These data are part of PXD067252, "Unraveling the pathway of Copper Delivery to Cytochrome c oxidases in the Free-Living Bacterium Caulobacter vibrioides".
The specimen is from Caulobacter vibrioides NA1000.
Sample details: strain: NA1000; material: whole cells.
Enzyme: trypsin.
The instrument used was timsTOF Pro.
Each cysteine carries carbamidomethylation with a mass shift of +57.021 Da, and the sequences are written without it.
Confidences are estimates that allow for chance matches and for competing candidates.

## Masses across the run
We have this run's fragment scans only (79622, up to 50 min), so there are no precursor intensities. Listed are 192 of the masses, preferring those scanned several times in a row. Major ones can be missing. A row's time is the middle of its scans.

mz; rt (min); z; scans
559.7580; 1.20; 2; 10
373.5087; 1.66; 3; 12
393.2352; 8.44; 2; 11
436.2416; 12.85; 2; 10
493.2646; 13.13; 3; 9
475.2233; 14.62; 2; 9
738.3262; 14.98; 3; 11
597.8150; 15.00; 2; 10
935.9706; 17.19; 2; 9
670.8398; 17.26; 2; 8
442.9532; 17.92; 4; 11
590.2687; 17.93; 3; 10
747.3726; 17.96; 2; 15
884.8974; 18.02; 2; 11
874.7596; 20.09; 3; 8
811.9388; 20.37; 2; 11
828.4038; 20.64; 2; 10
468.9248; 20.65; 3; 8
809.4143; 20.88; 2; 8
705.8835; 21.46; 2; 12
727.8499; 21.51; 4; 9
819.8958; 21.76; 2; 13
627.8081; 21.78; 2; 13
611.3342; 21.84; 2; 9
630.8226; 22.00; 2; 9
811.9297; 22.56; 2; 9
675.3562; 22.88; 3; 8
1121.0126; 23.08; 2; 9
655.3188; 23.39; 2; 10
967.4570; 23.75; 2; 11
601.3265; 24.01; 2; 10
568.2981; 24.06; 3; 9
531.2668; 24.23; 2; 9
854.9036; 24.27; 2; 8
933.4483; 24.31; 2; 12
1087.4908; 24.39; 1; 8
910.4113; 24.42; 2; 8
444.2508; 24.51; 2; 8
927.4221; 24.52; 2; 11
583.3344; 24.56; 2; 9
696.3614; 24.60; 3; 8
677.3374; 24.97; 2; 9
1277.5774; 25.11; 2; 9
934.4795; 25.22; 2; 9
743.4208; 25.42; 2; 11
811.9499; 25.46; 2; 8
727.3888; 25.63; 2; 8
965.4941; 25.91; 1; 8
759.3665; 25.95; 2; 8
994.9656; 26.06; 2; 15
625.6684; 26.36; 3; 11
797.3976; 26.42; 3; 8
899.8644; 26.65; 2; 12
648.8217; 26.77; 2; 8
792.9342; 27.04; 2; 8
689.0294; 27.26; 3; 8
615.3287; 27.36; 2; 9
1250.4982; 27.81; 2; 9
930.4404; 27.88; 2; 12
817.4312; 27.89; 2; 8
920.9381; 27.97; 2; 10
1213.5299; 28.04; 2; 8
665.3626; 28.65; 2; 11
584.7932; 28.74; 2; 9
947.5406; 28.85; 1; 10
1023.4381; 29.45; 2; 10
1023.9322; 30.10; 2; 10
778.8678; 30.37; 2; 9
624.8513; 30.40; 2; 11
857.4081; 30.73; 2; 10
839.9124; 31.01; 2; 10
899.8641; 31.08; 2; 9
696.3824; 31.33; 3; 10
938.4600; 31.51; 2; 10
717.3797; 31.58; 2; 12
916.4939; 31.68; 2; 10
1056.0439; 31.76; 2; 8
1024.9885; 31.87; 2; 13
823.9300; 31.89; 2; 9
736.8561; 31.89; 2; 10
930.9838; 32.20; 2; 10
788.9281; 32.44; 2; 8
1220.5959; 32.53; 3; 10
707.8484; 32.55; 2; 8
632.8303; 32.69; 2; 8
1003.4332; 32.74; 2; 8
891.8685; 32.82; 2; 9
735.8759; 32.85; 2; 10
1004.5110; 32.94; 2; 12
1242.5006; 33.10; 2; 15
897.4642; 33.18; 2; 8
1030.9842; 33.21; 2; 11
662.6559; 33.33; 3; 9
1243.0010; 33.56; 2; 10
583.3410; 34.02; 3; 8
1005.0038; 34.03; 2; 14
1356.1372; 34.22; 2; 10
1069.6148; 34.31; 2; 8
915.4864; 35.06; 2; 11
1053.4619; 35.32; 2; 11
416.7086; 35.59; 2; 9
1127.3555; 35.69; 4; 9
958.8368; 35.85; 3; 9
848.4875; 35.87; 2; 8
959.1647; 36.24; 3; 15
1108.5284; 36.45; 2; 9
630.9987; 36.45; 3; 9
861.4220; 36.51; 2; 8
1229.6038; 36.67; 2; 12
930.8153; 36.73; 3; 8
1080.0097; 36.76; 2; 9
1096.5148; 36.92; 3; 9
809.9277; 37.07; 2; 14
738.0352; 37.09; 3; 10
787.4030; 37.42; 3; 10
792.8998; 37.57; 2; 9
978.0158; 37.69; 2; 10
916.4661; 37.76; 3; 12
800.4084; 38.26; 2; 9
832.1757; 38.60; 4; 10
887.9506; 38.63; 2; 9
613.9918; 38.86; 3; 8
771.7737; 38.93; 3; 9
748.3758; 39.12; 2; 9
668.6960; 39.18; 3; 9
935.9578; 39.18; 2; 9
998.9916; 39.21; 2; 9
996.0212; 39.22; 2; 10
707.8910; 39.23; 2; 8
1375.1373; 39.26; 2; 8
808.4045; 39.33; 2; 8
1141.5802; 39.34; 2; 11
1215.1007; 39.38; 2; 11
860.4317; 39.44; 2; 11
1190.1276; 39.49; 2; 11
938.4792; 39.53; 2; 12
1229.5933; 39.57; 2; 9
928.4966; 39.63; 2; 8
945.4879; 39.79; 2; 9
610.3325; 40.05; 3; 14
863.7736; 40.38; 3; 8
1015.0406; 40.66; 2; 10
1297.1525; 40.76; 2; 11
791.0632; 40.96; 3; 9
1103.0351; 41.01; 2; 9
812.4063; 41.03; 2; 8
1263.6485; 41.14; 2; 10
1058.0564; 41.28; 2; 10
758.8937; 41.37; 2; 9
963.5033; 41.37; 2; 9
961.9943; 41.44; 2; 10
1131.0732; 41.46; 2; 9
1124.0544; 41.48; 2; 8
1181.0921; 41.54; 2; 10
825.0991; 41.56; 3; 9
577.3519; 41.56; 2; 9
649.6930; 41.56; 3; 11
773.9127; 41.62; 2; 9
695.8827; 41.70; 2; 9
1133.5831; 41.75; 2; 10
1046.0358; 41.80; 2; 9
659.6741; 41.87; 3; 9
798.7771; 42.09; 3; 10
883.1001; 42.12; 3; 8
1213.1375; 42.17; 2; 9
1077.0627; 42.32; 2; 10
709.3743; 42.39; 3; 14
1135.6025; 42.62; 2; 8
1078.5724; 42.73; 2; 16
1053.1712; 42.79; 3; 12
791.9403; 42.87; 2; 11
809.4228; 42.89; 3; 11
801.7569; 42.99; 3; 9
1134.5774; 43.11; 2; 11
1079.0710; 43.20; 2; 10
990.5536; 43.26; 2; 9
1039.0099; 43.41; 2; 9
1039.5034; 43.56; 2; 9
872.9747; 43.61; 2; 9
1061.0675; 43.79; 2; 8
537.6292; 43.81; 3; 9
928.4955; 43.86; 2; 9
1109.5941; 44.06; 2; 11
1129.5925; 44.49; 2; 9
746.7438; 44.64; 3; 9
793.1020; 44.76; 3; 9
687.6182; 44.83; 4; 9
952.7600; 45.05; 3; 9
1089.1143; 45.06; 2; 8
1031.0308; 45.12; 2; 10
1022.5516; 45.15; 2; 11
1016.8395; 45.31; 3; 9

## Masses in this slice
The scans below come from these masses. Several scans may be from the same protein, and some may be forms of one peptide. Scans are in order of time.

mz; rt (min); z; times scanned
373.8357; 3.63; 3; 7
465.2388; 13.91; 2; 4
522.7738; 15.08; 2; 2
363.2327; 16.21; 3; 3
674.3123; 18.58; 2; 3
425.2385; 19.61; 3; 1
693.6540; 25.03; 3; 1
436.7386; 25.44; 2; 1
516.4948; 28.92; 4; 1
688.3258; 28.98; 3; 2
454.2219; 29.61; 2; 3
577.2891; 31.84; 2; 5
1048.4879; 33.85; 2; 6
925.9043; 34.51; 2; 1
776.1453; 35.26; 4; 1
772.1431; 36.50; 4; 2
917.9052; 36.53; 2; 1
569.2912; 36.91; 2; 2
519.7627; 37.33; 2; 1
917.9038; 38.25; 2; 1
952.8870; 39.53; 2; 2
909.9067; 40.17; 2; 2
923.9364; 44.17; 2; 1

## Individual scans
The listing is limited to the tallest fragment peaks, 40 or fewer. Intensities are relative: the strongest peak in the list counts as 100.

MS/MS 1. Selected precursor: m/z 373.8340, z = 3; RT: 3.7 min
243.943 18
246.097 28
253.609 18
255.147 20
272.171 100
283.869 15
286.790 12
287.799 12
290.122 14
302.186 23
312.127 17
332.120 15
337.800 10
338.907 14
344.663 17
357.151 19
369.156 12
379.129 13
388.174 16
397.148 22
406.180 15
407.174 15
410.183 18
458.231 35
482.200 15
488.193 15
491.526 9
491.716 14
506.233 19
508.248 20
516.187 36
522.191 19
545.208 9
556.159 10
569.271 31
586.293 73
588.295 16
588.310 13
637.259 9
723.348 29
Best match: HDERYM(ox)PR
Match probability: 75%
Competing matches: none close
Peak assignments:
243.943 18 ?
246.097 28 ?
253.609 18 ?
255.147 20 y2-NH3+
272.171 100 y2+
283.869 15 ?
286.790 12 ?
287.799 12 ?
290.122 14 ?
302.186 23 ?
312.127 17 ?
332.120 15 ?
337.800 10 ?
338.907 14 ?
344.663 17 ?
357.151 19 ?
369.156 12 ?
379.129 13 ?
388.174 16 ?
397.148 22 ?
406.180 15 ?
407.174 15 ?
410.183 18 ?
458.231 35 ?
482.200 15 ?
488.193 15 ?
491.526 9 ?
491.716 14 y7++
506.233 19 ?
508.248 20 ?
516.187 36 ?
522.191 19 ?
545.208 9 ?
556.159 10 ?
569.271 31 ?
586.293 73 ?
588.295 16 ?
588.310 13 ?
637.259 9 ?
723.348 29 ?

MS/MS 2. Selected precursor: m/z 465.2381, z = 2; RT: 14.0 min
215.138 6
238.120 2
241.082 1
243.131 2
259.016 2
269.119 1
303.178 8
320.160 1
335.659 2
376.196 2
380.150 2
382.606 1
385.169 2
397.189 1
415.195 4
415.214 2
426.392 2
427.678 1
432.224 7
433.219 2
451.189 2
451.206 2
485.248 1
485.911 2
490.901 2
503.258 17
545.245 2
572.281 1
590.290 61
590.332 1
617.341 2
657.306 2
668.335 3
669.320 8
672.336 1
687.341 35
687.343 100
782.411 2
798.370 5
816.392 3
Best match: LEPSAEQR
Match probability: 99%
Competing matches: none close
Peak assignments:
215.138 6 a2+
238.120 2 ?
241.082 1 ?
243.131 2 b2+
259.016 2 ?
269.119 1 ?
303.178 8 y2+
320.160 1 ?
335.659 2 y6-NH3++
376.196 2 ?
380.150 2 ?
382.606 1 ?
385.169 2 ?
397.189 1 ?
415.195 4 y3-NH3+
415.214 2 ?
426.392 2 ?
427.678 1 ?
432.224 7 y3+
433.219 2 ?
451.189 2 ?
451.206 2 ?
485.248 1 y4-H2O+
485.911 2 ?
490.901 2 ?
503.258 17 y4+
545.245 2 ?
572.281 1 y5-H2O+
590.290 61 y5+
590.332 1 ?
617.341 2 ?
657.306 2 ?
668.335 3 ?
669.320 8 ?
672.336 1 ?
687.341 35 ?
687.343 100 y6+
782.411 2 ?
798.370 5 y7-H2O+
816.392 3 y7+

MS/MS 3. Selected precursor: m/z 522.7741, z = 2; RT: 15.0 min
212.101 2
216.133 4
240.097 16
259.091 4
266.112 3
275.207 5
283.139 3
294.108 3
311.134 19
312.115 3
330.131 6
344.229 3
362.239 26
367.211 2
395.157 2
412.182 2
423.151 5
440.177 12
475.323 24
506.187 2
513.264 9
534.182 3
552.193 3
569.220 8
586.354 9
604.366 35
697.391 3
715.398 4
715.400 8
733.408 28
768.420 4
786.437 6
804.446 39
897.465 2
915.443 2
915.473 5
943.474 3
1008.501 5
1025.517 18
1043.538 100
Best match: unidentified

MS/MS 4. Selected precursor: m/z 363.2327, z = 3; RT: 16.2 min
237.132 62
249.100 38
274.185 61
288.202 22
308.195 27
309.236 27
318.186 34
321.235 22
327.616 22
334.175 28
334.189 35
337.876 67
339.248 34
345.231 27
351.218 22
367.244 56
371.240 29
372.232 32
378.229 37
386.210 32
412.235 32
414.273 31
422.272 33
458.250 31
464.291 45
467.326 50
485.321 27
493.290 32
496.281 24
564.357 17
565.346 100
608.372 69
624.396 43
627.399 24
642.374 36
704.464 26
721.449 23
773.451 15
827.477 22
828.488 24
Best match: RPLPPRPVR
Match probability: 95%
Competing matches: none close
Peak assignments:
237.132 62 b2-NH3+
249.100 38 ?
274.185 61 y2+
288.202 22 ?
308.195 27 internal PLP
309.236 27 ?
318.186 34 ?
321.235 22 ?
327.616 22 ?
334.175 28 ?
334.189 35 ?
337.876 67 ?
339.248 34 a3+
345.231 27 ?
351.218 22 ?
367.244 56 b3+
371.240 29 y3+
372.232 32 ?
378.229 37 ?
386.210 32 ?
412.235 32 ?
414.273 31 ?
422.272 33 ?
458.250 31 ?
464.291 45 b4+
467.326 50 ?
485.321 27 ?
493.290 32 ?
496.281 24 ?
564.357 17 ?
565.346 100 ?
608.372 69 ?
624.396 43 y5+
627.399 24 ?
642.374 36 ?
704.464 26 ?
721.449 23 y6+
773.451 15 ?
827.477 22 ?
828.488 24 ?

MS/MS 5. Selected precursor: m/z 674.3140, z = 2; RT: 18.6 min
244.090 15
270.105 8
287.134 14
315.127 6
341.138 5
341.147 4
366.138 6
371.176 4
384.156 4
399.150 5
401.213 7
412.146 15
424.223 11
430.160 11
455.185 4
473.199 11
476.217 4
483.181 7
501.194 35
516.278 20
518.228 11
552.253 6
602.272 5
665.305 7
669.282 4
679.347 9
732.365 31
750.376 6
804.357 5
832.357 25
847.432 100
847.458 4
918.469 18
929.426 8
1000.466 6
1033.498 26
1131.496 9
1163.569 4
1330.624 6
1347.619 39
Best match: GEGADAPAYGSQKP
Match probability: 99%
Competing matches: none close
Peak assignments:
244.090 15 b3+
270.105 8 ?
287.134 14 a4+
315.127 6 b4+
341.138 5 ?
341.147 4 ?
366.138 6 ?
371.176 4 ?
384.156 4 ?
399.150 5 ?
401.213 7 internal GSQK
412.146 15 b5-H2O+
424.223 11 y8++
430.160 11 b5+
455.185 4 ?
473.199 11 a6+
476.217 4 internal PAYGS
483.181 7 b6-H2O+
501.194 35 b6+
516.278 20 y5+
518.228 11 ?
552.253 6 ?
602.272 5 ?
665.305 7 precursor-H2O++
669.282 4 b8+
679.347 9 y6+
732.365 31 y7-H2O+
750.376 6 y7+
804.357 5 a9+
832.357 25 b9+
847.432 100 y8+
847.458 4 ?
918.469 18 y9+
929.426 8 ?
1000.466 6 ?
1033.498 26 y10+
1131.496 9 ?
1163.569 4 ?
1330.624 6 ?
1347.619 39 precursor+

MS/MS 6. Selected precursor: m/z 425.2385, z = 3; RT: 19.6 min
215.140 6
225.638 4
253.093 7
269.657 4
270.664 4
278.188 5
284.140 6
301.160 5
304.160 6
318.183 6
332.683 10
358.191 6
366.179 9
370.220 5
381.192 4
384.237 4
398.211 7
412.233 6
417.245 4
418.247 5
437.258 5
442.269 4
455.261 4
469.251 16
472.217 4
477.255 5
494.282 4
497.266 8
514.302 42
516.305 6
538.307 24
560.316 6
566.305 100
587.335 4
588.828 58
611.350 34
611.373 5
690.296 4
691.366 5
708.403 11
Best match: PGSRPAPPPIER
Match probability: 99%
Competing matches: none close
Peak assignments:
215.140 6 ?
225.638 4 ?
253.093 7 ?
269.657 4 ?
270.664 4 ?
278.188 5 ?
284.140 6 ?
301.160 5 internal GSR
304.160 6 y2+
318.183 6 ?
332.683 10 ?
358.191 6 ?
366.179 9 ?
370.220 5 a4+
381.192 4 b4-NH3+
384.237 4 ?
398.211 7 b4+
412.233 6 internal SRPA
417.245 4 y3+
418.247 5 ?
437.258 5 ?
442.269 4 ?
455.261 4 ?
469.251 16 ?
472.217 4 ?
477.255 5 b5-H2O+
494.282 4 ?
497.266 8 y4-NH3+
514.302 42 y4+
516.305 6 ?
538.307 24 a6+
560.316 6 y10++
566.305 100 b6+
587.335 4 ?
588.828 58 y11++
611.350 34 y5+
611.373 5 ?
690.296 4 ?
691.366 5 ?
708.403 11 y6+

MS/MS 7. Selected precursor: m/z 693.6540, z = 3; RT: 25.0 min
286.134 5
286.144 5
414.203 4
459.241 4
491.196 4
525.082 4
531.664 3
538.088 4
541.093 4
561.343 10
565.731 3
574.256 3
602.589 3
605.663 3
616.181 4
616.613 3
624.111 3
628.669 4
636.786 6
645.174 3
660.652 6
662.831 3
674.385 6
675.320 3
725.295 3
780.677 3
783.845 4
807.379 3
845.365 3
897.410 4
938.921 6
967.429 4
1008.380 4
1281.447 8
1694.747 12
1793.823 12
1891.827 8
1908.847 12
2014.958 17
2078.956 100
Best match: GIDVQSHCEHHM(ox)APFLGK
Match probability: 90%
Competing matches: none close
Peak assignments:
286.134 5 ?
286.144 5 b3+
414.203 4 ?
459.241 4 ?
491.196 4 ?
525.082 4 ?
531.664 3 ?
538.088 4 ?
541.093 4 ?
561.343 10 y5+
565.731 3 ?
574.256 3 ?
602.589 3 ?
605.663 3 ?
616.181 4 ?
616.613 3 ?
624.111 3 ?
628.669 4 ?
636.786 6 ?
645.174 3 ?
660.652 6 ?
662.831 3 ?
674.385 6 ?
675.320 3 ?
725.295 3 ?
780.677 3 ?
783.845 4 y13++
807.379 3 ?
845.365 3 ?
897.410 4 y15++
938.921 6 ?
967.429 4 ?
1008.380 4 ?
1281.447 8 ?
1694.747 12 y14+
1793.823 12 y15+
1891.827 8 y16-NH3+
1908.847 12 y16+
2014.958 17 ?
2078.956 100 precursor+

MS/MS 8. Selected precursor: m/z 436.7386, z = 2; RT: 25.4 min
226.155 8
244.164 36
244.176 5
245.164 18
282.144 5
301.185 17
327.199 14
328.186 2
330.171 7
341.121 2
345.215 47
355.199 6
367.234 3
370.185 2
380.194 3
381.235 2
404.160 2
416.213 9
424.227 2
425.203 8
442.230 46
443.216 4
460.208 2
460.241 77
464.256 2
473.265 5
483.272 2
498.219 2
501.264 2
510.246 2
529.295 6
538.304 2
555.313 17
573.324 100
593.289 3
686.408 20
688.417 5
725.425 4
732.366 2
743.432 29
Best match: EGLIDTPK
Match probability: 99%
Competing matches: none close
Peak assignments:
226.155 8 y2-H2O+
244.164 36 y2+
244.176 5 ?
245.164 18 ?
282.144 5 b3-H2O+
301.185 17 ?
327.199 14 y3-H2O+
328.186 2 y3-NH3+
330.171 7 ?
341.121 2 ?
345.215 47 y3+
355.199 6 ?
367.234 3 ?
370.185 2 ?
380.194 3 ?
381.235 2 ?
404.160 2 ?
416.213 9 ?
424.227 2 ?
425.203 8 ?
442.230 46 y4-H2O+
443.216 4 y4-NH3+
460.208 2 ?
460.241 77 y4+
464.256 2 ?
473.265 5 ?
483.272 2 ?
498.219 2 ?
501.264 2 ?
510.246 2 ?
529.295 6 ?
538.304 2 ?
555.313 17 y5-H2O+
573.324 100 y5+
593.289 3 ?
686.408 20 y6+
688.417 5 ?
725.425 4 y7-H2O+
732.366 2 ?
743.432 29 y7+

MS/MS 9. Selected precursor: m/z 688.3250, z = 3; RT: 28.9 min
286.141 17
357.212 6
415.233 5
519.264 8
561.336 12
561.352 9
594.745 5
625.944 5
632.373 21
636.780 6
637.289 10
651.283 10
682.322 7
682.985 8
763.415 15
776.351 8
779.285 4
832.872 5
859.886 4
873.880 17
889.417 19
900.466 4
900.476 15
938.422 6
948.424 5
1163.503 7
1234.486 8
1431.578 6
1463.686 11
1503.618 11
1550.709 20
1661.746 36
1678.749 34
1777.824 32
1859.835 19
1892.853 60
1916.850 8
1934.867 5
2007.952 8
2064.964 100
Compared with scan 7, this peptide measures about 15.99 Da lighter. The peaks in common include scan 7's b3+ and y5+. Shifted by that mass, divided by the ion's charge: scan 7's y14+ to 1678.749, y15+ to 1777.824, y15++ to 889.417, y16+ to 1892.853.
Best match: GIDVQSHCEHHMAPFLGK
Match probability: 99%
Competing matches: none close
Peak assignments:
286.141 17 b3+
357.212 6 ?
415.233 5 internal PFLG
519.264 8 y9++
561.336 12 y5+
561.352 9 ?
594.745 5 ?
625.944 5 ?
632.373 21 y6+
636.780 6 ?
637.289 10 ?
651.283 10 ?
682.322 7 precursor-H2O+++
682.985 8 ?
763.415 15 y7+
776.351 8 ?
779.285 4 ?
832.872 5 ?
859.886 4 ?
873.880 17 b15++
889.417 19 y15++
900.466 4 ?
900.476 15 y8+
938.422 6 y16-NH3++
948.424 5 ?
1163.503 7 b10+
1234.486 8 ?
1431.578 6 b12+
1463.686 11 y12+
1503.618 11 ?
1550.709 20 y13+
1661.746 36 y14-NH3+
1678.749 34 y14+
1777.824 32 y15+
1859.835 19 b16+
1892.853 60 y16+
1916.850 8 b17+
1934.867 5 ?
2007.952 8 ?
2064.964 100 ?

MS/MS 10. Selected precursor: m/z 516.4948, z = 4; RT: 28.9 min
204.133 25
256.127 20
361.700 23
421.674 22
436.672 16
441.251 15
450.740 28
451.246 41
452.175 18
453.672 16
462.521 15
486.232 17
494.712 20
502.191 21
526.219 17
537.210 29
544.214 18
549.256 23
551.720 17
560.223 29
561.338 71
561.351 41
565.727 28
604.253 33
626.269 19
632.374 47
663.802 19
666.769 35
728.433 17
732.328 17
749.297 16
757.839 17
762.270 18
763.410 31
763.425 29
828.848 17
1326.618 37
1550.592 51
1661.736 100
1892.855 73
The same neutral mass as scan 9, in a different charge state and at about the same time. The peaks in common include scan 9's y5+, y6+, y7+ and y16+.
Best match: GIDVQSHCEHHMAPFLGK
Match probability: 90%
Competing matches: none close
Peak assignments:
204.133 25 y2+
256.127 20 ?
361.700 23 ?
421.674 22 ?
436.672 16 ?
441.251 15 ?
450.740 28 y8++
451.246 41 ?
452.175 18 ?
453.672 16 ?
462.521 15 ?
486.232 17 ?
494.712 20 ?
502.191 21 ?
526.219 17 ?
537.210 29 ?
544.214 18 ?
549.256 23 ?
551.720 17 ?
560.223 29 ?
561.338 71 y5+
561.351 41 ?
565.727 28 ?
604.253 33 ?
626.269 19 ?
632.374 47 y6+
663.802 19 y11++
666.769 35 ?
728.433 17 ?
732.328 17 y12++
749.297 16 ?
757.839 17 ?
762.270 18 ?
763.410 31 y7+
763.425 29 ?
828.848 17 ?
1326.618 37 y11+
1550.592 51 ?
1661.736 100 y14-NH3+
1892.855 73 y16+

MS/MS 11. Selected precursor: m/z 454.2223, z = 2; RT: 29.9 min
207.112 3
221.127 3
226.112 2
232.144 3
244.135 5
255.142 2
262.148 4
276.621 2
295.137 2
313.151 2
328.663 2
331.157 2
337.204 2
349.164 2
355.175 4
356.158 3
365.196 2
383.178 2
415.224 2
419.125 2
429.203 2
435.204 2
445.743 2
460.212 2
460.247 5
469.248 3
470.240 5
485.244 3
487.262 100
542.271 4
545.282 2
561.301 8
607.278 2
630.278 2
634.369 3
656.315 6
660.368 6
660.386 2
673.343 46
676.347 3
Best match: SFWPQSR
Match probability: 80%
Competing matches: none close
Peak assignments:
207.112 3 a2+
221.127 3 ?
226.112 2 ?
232.144 3 ?
244.135 5 y4++
255.142 2 ?
262.148 4 y2+
276.621 2 ?
295.137 2 ?
313.151 2 internal PQS
328.663 2 y5-NH3++
331.157 2 ?
337.204 2 ?
349.164 2 ?
355.175 4 ?
356.158 3 ?
365.196 2 ?
383.178 2 ?
415.224 2 ?
419.125 2 ?
429.203 2 ?
435.204 2 ?
445.743 2 ?
460.212 2 ?
460.247 5 ?
469.248 3 y4-H2O+
470.240 5 y4-NH3+
485.244 3 ?
487.262 100 y4+
542.271 4 ?
545.282 2 ?
561.301 8 ?
607.278 2 ?
630.278 2 ?
634.369 3 ?
656.315 6 y5-NH3+
660.368 6 ?
660.386 2 ?
673.343 46 y5+
676.347 3 ?

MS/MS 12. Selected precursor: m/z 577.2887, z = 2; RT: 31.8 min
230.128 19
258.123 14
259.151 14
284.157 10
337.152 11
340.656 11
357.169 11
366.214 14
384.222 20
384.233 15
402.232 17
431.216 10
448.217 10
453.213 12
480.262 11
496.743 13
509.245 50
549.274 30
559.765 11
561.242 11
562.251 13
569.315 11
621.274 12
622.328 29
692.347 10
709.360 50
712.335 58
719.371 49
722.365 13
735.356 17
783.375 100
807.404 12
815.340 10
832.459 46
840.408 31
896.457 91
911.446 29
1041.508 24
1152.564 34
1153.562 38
Best match: AWIAYM(ox)PTGK
Match probability: 99%
Competing matches: none close
Peak assignments:
230.128 19 a2+
258.123 14 b2+
259.151 14 ?
284.157 10 ?
337.152 11 ?
340.656 11 ?
357.169 11 ?
366.214 14 ?
384.222 20 y4-H2O+
384.233 15 ?
402.232 17 y4+
431.216 10 ?
448.217 10 ?
453.213 12 ?
480.262 11 ?
496.743 13 ?
509.245 50 ?
549.274 30 y5+
559.765 11 ?
561.242 11 ?
562.251 13 ?
569.315 11 ?
621.274 12 ?
622.328 29 ?
692.347 10 ?
709.360 50 ?
712.335 58 y6+
719.371 49 y7-CH4SO+
722.365 13 ?
735.356 17 ?
783.375 100 y7+
807.404 12 ?
815.340 10 ?
832.459 46 y8-CH4SO+
840.408 31 ?
896.457 91 y8+
911.446 29 ?
1041.508 24 ?
1152.564 34 ?
1153.562 38 ?

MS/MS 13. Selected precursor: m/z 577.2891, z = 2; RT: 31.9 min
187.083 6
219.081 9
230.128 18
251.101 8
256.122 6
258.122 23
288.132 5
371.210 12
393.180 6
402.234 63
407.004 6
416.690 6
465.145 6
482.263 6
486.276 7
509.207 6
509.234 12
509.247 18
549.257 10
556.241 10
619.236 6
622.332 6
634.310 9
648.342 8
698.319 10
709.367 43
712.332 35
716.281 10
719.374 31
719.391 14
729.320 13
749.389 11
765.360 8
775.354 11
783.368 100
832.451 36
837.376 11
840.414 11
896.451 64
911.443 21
Same precursor as scan 12 and at about the same time. Recurring here: that scan's b2+, y4+, y6+, y7+ and y8+.
Best match: AWIAYM(ox)PTGK
Match probability: 90%
Competing matches: none close
Peak assignments:
187.083 6 ?
219.081 9 ?
230.128 18 a2+
251.101 8 ?
256.122 6 ?
258.122 23 b2+
288.132 5 ?
371.210 12 b3+
393.180 6 ?
402.234 63 y4+
407.004 6 ?
416.690 6 ?
465.145 6 ?
482.263 6 ?
486.276 7 ?
509.207 6 internal YM(ox)PT
509.234 12 ?
509.247 18 ?
549.257 10 ?
556.241 10 ?
619.236 6 ?
622.332 6 ?
634.310 9 ?
648.342 8 ?
698.319 10 ?
709.367 43 ?
712.332 35 y6+
716.281 10 ?
719.374 31 y7-CH4SO+
719.391 14 ?
729.320 13 ?
749.389 11 ?
765.360 8 y7-H2O+
775.354 11 ?
783.368 100 y7+
832.451 36 y8-CH4SO+
837.376 11 ?
840.414 11 ?
896.451 64 y8+
911.443 21 ?
Apparently also in the isolation window: FIHDESFGTAAYMDK [z=3] - y3+ 393.180, y4+ 556.241, y6+ 698.319, b6+ 729.320

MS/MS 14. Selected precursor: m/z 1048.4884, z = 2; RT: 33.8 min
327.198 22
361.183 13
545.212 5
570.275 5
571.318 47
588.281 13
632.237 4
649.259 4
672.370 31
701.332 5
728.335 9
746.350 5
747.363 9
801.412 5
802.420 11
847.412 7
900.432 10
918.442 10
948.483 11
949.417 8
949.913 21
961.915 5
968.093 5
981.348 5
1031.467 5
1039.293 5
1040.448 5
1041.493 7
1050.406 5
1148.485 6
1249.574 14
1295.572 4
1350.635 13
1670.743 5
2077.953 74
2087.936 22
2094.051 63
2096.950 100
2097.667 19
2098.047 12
Best match: VVQTCSATADDFETPIDAR
Match probability: 99%
Competing matches: none close
Peak assignments:
327.198 22 b3+
361.183 13 y3+
545.212 5 ?
570.275 5 b5-H2O+
571.318 47 y5+
588.281 13 b5+
632.237 4 ?
649.259 4 ?
672.370 31 y6+
701.332 5 ?
728.335 9 b7-H2O+
746.350 5 b7+
747.363 9 ?
801.412 5 y7+
802.420 11 ?
847.412 7 b8+
900.432 10 b9-H2O+
918.442 10 b9+
948.483 11 y8+
949.417 8 y17++
949.913 21 ?
961.915 5 ?
968.093 5 ?
981.348 5 ?
1031.467 5 ?
1039.293 5 ?
1040.448 5 ?
1041.493 7 ?
1050.406 5 ?
1148.485 6 b11+
1249.574 14 y11+
1295.572 4 b12+
1350.635 13 y12+
1670.743 5 ?
2077.953 74 ?
2087.936 22 ?
2094.051 63 ?
2096.950 100 ?
2097.667 19 ?
2098.047 12 ?

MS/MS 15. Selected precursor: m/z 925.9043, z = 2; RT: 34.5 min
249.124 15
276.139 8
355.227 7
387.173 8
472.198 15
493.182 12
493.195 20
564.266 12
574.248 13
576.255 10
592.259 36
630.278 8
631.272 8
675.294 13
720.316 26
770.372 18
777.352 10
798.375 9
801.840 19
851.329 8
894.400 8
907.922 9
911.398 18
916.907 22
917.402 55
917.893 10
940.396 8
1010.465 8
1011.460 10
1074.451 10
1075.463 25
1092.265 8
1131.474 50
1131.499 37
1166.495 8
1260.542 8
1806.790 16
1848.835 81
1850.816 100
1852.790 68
Best match: TFEDVQGYDDM(ox)VM(ox)LR
Match probability: 90%
Competing matches: none close
Peak assignments:
249.124 15 b2+
276.139 8 ?
355.227 7 ?
387.173 8 ?
472.198 15 ?
493.182 12 ?
493.195 20 b4+
564.266 12 a5+
574.248 13 b5-H2O+
576.255 10 ?
592.259 36 b5+
630.278 8 y10++
631.272 8 ?
675.294 13 ?
720.316 26 b6+
770.372 18 ?
777.352 10 b7+
798.375 9 ?
801.840 19 y13++
851.329 8 ?
894.400 8 ?
907.922 9 ?
911.398 18 y7+
916.907 22 precursor-H2O++
917.402 55 precursor-NH3++
917.893 10 ?
940.396 8 b8+
1010.465 8 ?
1011.460 10 ?
1074.451 10 y8+
1075.463 25 ?
1092.265 8 ?
1131.474 50 y9+
1131.499 37 ?
1166.495 8 ?
1260.542 8 ?
1806.790 16 ?
1848.835 81 ?
1850.816 100 ?
1852.790 68 ?

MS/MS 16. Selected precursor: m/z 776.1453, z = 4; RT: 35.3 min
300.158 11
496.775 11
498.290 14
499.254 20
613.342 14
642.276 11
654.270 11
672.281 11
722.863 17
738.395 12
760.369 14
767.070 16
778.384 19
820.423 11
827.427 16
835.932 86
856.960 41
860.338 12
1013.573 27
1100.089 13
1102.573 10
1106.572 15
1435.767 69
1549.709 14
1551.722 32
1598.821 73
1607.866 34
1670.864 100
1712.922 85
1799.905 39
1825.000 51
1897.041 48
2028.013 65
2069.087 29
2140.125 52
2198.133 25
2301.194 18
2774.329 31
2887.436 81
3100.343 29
Best match: TLIGSDDTTGLDLEPVQRPSKDEAM(ox)AAVR
Match probability: 90%
Competing matches: none close
Peak assignments:
300.158 11 ?
496.775 11 ?
498.290 14 ?
499.254 20 ?
613.342 14 ?
642.276 11 ?
654.270 11 ?
672.281 11 ?
722.863 17 ?
738.395 12 ?
760.369 14 ?
767.070 16 y21+++
778.384 19 ?
820.423 11 ?
827.427 16 y15-NH3++
835.932 86 y15++
856.960 41 ?
860.338 12 ?
1013.573 27 ?
1100.089 13 ?
1102.573 10 ?
1106.572 15 ?
1435.767 69 ?
1549.709 14 ?
1551.722 32 ?
1598.821 73 ?
1607.866 34 ?
1670.864 100 y15+
1712.922 85 ?
1799.905 39 y16+
1825.000 51 ?
1897.041 48 ?
2028.013 65 y18+
2069.087 29 ?
2140.125 52 ?
2198.133 25 y20+
2301.194 18 ?
2774.329 31 y26+
2887.436 81 y27+
3100.343 29 ?
Apparently also in the isolation window: LAAGDAILYPSTSLHHVTTVTR [z=3] - b6+ 499.254, y13+ 1435.767, y14+ 1598.821, y16+ 1825.000

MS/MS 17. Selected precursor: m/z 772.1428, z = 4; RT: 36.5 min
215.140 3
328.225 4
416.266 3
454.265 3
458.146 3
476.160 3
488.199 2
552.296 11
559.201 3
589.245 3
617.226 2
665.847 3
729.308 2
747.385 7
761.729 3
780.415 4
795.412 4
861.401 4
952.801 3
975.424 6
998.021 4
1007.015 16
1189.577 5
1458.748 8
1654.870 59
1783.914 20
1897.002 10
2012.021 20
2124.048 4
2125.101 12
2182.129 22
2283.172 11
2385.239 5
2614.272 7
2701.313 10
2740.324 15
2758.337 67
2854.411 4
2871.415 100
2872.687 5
Relative to scan 16, this peptide measures about 16.01 Da lighter. Shifted by that mass, divided by the ion's charge: that scan's y15+ to 1654.870, y16+ to 1783.914, y18+ to 2012.021, y20+ to 2182.129, y21+++ to 761.729.
Best match: TLIGSDDTTGLDLEPVQRPSKDEAMAAVR
Match probability: 99%
Competing matches: none close
Peak assignments:
215.140 3 b2+
328.225 4 b3+
416.266 3 y4+
454.265 3 b5-H2O+
458.146 3 ?
476.160 3 ?
488.199 2 ?
552.296 11 y15+++
559.201 3 ?
589.245 3 ?
617.226 2 ?
665.847 3 y12++
729.308 2 ?
747.385 7 y7+
761.729 3 y21+++
780.415 4 ?
795.412 4 y22+++
861.401 4 ?
952.801 3 ?
975.424 6 ?
998.021 4 ?
1007.015 16 ?
1189.577 5 b12+
1458.748 8 y13+
1654.870 59 y15+
1783.914 20 y16+
1897.002 10 y17+
2012.021 20 y18+
2124.048 4 ?
2125.101 12 y19+
2182.129 22 y20+
2283.172 11 y21+
2385.239 5 ?
2614.272 7 y24+
2701.313 10 y25+
2740.324 15 y26-H2O+
2758.337 67 y26+
2854.411 4 y27-NH3+
2871.415 100 y27+
2872.687 5 ?

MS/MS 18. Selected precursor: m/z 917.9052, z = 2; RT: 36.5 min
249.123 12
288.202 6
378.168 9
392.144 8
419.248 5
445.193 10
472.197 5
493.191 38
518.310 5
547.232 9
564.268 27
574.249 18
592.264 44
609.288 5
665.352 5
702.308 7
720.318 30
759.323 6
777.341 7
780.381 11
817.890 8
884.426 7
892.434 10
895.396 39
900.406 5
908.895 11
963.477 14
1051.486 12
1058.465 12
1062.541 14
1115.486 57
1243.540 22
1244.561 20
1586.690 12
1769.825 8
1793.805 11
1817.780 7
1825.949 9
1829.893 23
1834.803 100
Compared with scan 15, this peptide measures about 16.00 Da lighter. The peaks in common include scan 15's b2+, b4+, b5+, b6+ and b7+. Shifted by that mass: that scan's y7+ to 895.396, y8+ to 1058.465, y9+ to 1115.486.
Best match: TFEDVQGYDDM(ox)VMLR
Match probability: 98%
Competing matches: none close
Peak assignments:
249.123 12 b2+
288.202 6 y2+
378.168 9 b3+
392.144 8 internal FED
419.248 5 y3+
445.193 10 ?
472.197 5 ?
493.191 38 b4+
518.310 5 y4+
547.232 9 ?
564.268 27 a5+
574.249 18 b5-H2O+
592.264 44 b5+
609.288 5 ?
665.352 5 y5+
702.308 7 b6-H2O+
720.318 30 b6+
759.323 6 b7-H2O+
777.341 7 b7+
780.381 11 y6+
817.890 8 ?
884.426 7 ?
892.434 10 ?
895.396 39 y7+
900.406 5 ?
908.895 11 precursor-H2O++
963.477 14 ?
1051.486 12 y9-CH4SO+
1058.465 12 y8+
1062.541 14 ?
1115.486 57 y9+
1243.540 22 y10+
1244.561 20 ?
1586.690 12 y13+
1769.825 8 ?
1793.805 11 ?
1817.780 7 ?
1825.949 9 ?
1829.893 23 ?
1834.803 100 precursor+

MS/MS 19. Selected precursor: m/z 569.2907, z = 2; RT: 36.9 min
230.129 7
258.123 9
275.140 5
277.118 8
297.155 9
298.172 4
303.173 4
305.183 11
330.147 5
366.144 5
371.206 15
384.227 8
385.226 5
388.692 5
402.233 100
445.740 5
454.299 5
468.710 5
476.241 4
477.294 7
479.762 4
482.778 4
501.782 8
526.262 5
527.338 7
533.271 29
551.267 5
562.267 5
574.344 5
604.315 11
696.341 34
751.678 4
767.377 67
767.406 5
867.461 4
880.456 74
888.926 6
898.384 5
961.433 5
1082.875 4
Against scan 12, the neutral mass is about 16.00 Da lighter. The peaks in common include that scan's b2+ and y4+. Moved by the same mass: that scan's y5+ to 533.271, y6+ to 696.341, y7+ to 767.377, y8+ to 880.456.
Best match: AWIAYMPTGK
Match probability: 99%
Competing matches: none close
Peak assignments:
230.129 7 a2+
258.123 9 b2+
275.140 5 ?
277.118 8 ?
297.155 9 ?
298.172 4 ?
303.173 4 ?
305.183 11 y3+
330.147 5 internal MPT
366.144 5 ?
371.206 15 b3+
384.227 8 y4-H2O+
385.226 5 ?
388.692 5 ?
402.233 100 y4+
445.740 5 ?
454.299 5 ?
468.710 5 ?
476.241 4 ?
477.294 7 ?
479.762 4 ?
482.778 4 ?
501.782 8 ?
526.262 5 ?
527.338 7 ?
533.271 29 y5+
551.267 5 ?
562.267 5 ?
574.344 5 ?
604.315 11 ?
696.341 34 y6+
751.678 4 ?
767.377 67 y7+
767.406 5 ?
867.461 4 ?
880.456 74 y8+
888.926 6 ?
898.384 5 ?
961.433 5 ?
1082.875 4 ?

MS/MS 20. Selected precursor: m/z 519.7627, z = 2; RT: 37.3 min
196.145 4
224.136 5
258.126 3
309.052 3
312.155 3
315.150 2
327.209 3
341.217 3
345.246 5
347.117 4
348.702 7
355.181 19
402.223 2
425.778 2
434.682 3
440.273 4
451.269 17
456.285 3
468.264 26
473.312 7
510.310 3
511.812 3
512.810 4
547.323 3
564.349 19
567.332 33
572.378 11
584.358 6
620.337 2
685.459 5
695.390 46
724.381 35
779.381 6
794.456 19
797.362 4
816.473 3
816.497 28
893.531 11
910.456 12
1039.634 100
Best match: GAWCLIYR
Match probability: 99%
Competing matches: none close
Peak assignments:
196.145 4 ?
224.136 5 ?
258.126 3 ?
309.052 3 ?
312.155 3 ?
315.150 2 b3+
327.209 3 ?
341.217 3 ?
345.246 5 ?
347.117 4 ?
348.702 7 ?
355.181 19 ?
402.223 2 ?
425.778 2 ?
434.682 3 ?
440.273 4 ?
451.269 17 y3+
456.285 3 ?
468.264 26 ?
473.312 7 ?
510.310 3 ?
511.812 3 ?
512.810 4 ?
547.323 3 y4-NH3+
564.349 19 y4+
567.332 33 ?
572.378 11 ?
584.358 6 ?
620.337 2 ?
685.459 5 ?
695.390 46 ?
724.381 35 y5+
779.381 6 ?
794.456 19 ?
797.362 4 ?
816.473 3 ?
816.497 28 ?
893.531 11 ?
910.456 12 y6+
1039.634 100 ?

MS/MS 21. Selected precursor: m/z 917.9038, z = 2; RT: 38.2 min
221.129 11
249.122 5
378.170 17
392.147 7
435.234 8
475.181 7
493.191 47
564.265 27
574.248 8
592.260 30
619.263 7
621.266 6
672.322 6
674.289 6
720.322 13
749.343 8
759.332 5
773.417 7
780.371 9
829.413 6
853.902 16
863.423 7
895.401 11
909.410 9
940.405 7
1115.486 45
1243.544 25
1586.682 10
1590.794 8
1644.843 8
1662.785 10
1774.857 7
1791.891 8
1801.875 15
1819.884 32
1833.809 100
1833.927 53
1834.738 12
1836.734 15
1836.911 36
Same precursor as scan 18, but 2 min later. A modification may sit on another residue here, which would move the fragments between the two sites. Recurring here: that scan's b4+, b5+, b6+, y6+, y7+, y9+, y10+ and y13+.
Best match: TFEDVQGYDDMVM(ox)LR
Match probability: 90%
Competing matches: TFEDVQGYDDM(ox)VMLR (confidence 10%)
The site of the modification is ambiguous.
Peak assignments (top candidate):
221.129 11 a2+
249.122 5 b2+
378.170 17 b3+
392.147 7 internal FED
435.234 8 y3+
475.181 7 b4-H2O+
493.191 47 b4+
564.265 27 a5+
574.248 8 b5-H2O+
592.260 30 b5+
619.263 7 ?
621.266 6 ?
672.322 6 ?
674.289 6 ?
720.322 13 b6+
749.343 8 ?
759.332 5 b7-H2O+
773.417 7 ?
780.371 9 y6+
829.413 6 ?
853.902 16 ?
863.423 7 ?
895.401 11 y7+
909.410 9 ?
940.405 7 b8+
1115.486 45 y9+
1243.544 25 y10+
1586.682 10 y13+
1590.794 8 ?
1644.843 8 ?
1662.785 10 ?
1774.857 7 ?
1791.891 8 ?
1801.875 15 ?
1819.884 32 ?
1833.809 100 ?
1833.927 53 ?
1834.738 12 ?
1836.734 15 ?
1836.911 36 ?

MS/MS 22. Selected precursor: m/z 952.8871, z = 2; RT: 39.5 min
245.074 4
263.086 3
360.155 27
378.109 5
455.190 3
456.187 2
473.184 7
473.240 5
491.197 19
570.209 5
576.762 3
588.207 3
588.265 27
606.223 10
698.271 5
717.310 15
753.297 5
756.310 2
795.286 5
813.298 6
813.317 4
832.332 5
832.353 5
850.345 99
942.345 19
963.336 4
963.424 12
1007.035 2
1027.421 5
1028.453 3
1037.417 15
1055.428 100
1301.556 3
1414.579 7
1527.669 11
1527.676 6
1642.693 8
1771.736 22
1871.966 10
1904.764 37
Best match: ETHSDQDELPFDLDED
Match probability: 99%
Competing matches: none close
Peak assignments:
245.074 4 y2-H2O+
263.086 3 y2+
360.155 27 internal PFD
378.109 5 y3+
455.190 3 b4+
456.187 2 ?
473.184 7 y4-H2O+
473.240 5 internal LPFD
491.197 19 y4+
570.209 5 b5+
576.762 3 ?
588.207 3 y5-H2O+
588.265 27 internal PFDLD
606.223 10 y5+
698.271 5 b6+
717.310 15 internal PFDLDE
753.297 5 y6+
756.310 2 ?
795.286 5 b7-H2O+
813.298 6 b7+
813.317 4 ?
832.332 5 y7-H2O+
832.353 5 ?
850.345 99 y7+
942.345 19 b8+
963.336 4 ?
963.424 12 y8+
1007.035 2 ?
1027.421 5 ?
1028.453 3 ?
1037.417 15 b9-H2O+
1055.428 100 b9+
1301.556 3 ?
1414.579 7 b12+
1527.669 11 b13+
1527.676 6 ?
1642.693 8 b14+
1771.736 22 b15+
1871.966 10 ?
1904.764 37 precursor+

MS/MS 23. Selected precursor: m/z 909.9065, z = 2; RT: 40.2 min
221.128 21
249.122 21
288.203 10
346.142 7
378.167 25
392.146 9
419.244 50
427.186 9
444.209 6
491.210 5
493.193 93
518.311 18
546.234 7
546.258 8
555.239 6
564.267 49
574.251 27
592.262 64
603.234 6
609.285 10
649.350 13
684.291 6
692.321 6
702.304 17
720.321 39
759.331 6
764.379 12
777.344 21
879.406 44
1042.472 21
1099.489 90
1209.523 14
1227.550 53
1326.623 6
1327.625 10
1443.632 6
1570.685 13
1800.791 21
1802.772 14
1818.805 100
Compared with scan 21, this peptide measures about 15.99 Da lighter. The peaks in common include scan 21's b2+, b3+, b4+, b5+ and b6+. Shifted by that mass: scan 21's y3+ to 419.244, y6+ to 764.379, y7+ to 879.406, y9+ to 1099.489, y10+ to 1227.550.
Best match: TFEDVQGYDDMVMLR
Match probability: 99%
Competing matches: none close
Peak assignments:
221.128 21 a2+
249.122 21 b2+
288.203 10 y2+
346.142 7 internal DMV
378.167 25 b3+
392.146 9 internal FED
419.244 50 y3+
427.186 9 ?
444.209 6 ?
491.210 5 internal FEDV
493.193 93 b4+
518.311 18 y4+
546.234 7 ?
546.258 8 ?
555.239 6 ?
564.267 49 a5+
574.251 27 b5-H2O+
592.262 64 b5+
603.234 6 ?
609.285 10 ?
649.350 13 y5+
684.291 6 ?
692.321 6 a6+
702.304 17 b6-H2O+
720.321 39 b6+
759.331 6 b7-H2O+
764.379 12 y6+
777.344 21 b7+
879.406 44 y7+
1042.472 21 y8+
1099.489 90 y9+
1209.523 14 ?
1227.550 53 y10+
1326.623 6 y11+
1327.625 10 y11+ 13C
1443.632 6 ?
1570.685 13 y13+
1800.791 21 ?
1802.772 14 ?
1818.805 100 precursor+

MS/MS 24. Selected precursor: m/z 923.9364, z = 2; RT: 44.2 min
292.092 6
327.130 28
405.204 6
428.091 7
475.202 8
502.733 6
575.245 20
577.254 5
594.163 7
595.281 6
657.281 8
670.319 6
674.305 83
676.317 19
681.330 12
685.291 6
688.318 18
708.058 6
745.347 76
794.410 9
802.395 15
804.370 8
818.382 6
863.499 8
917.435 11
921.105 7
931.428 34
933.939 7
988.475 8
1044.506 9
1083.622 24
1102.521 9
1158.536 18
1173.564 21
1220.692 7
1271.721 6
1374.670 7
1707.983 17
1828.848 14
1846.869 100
Best match: NPDFTLDLWAPGDETR
Match probability: 99%
Competing matches: none close
Peak assignments:
292.092 6 ?
327.130 28 b3+
405.204 6 y3+
428.091 7 ?
475.202 8 ?
502.733 6 ?
575.245 20 b5+
577.254 5 y5+
594.163 7 ?
595.281 6 ?
657.281 8 y6-NH3+
670.319 6 b6-H2O+
674.305 83 y6+
676.317 19 ?
681.330 12 ?
685.291 6 ?
688.318 18 b6+
708.058 6 ?
745.347 76 y7+
794.410 9 ?
802.395 15 ?
804.370 8 ?
818.382 6 y14++
863.499 8 ?
917.435 11 ?
921.105 7 ?
931.428 34 y8+
933.939 7 ?
988.475 8 ?
1044.506 9 y9+
1083.622 24 ?
1102.521 9 b9+
1158.536 18 ?
1173.564 21 b10+
1220.692 7 ?
1271.721 6 ?
1374.670 7 ?
1707.983 17 ?
1828.848 14 ?
1846.869 100 ?

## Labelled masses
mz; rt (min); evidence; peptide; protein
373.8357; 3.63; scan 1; HDERYM(ox)PR (uncertain); ccmE, if the peptide is right
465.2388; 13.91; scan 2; LEPSAEQR; DNA-binding protein (A0A0H3C6I2)
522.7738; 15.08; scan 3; unknown; -
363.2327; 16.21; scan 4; RPLPPRPVR; Uncharacterized protein (A0A0H3C8X9)
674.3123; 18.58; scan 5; GEGADAPAYGSQKP; ccmE
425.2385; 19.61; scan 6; PGSRPAPPPIER; Uncharacterized protein (A0A0H3C8X9)
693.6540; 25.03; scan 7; GIDVQSHCEHHM(ox)APFLGK; folE
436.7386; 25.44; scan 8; EGLIDTPK; folE
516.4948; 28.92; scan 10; GIDVQSHCEHHMAPFLGK; folE
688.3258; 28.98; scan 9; GIDVQSHCEHHMAPFLGK; folE
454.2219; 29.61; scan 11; SFWPQSR (uncertain); ccmE, if the peptide is right
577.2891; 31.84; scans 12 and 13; AWIAYM(ox)PTGK; folE
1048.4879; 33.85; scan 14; VVQTCSATADDFETPIDAR; DNA-binding protein (A0A0H3C6I2)
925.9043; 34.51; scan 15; TFEDVQGYDDM(ox)VM(ox)LR; folE
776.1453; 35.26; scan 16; TLIGSDDTTGLDLEPVQRPSKDEAM(ox)AAVR; folE
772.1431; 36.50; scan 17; TLIGSDDTTGLDLEPVQRPSKDEAMAAVR; folE
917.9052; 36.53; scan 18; TFEDVQGYDDM(ox)VMLR; folE
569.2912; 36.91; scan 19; AWIAYMPTGK; folE
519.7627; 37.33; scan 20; GAWCLIYR; Uncharacterized protein (A0A0H3C8X9)
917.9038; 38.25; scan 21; TFEDVQGYDDMVM(ox)LR (site uncertain); folE
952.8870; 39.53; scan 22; ETHSDQDELPFDLDED; Uncharacterized protein (A0A0H3C8X9)
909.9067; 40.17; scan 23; TFEDVQGYDDMVMLR; folE
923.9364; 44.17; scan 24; NPDFTLDLWAPGDETR; Uncharacterized protein (A0A0H3C8X9)

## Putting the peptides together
- Scans 2 and 14: 2 peptides of DNA-binding protein (CCNA_01430, A0A0H3C6I2). These scans cover residues 27-34 and 72-90 of its 179 residues.
- Scans 4, 6, 20, 22 and 24: 5 peptides of Uncharacterized protein (CCNA_02091, A0A0H3C8X9). These scans cover residues 76-83, 132-147, 173-181, 241-252 and 291-306 of its 306 residues.
- Scans 7, 8, 9, 10, 12, 13, 15, 16, 17, 18, 19, 21 and 23: 5 peptides of GTP cyclohydrolase 1 (folE, Q9AAY3). These scans cover residues 9-37, 50-57 and 81-123 of its 212 residues.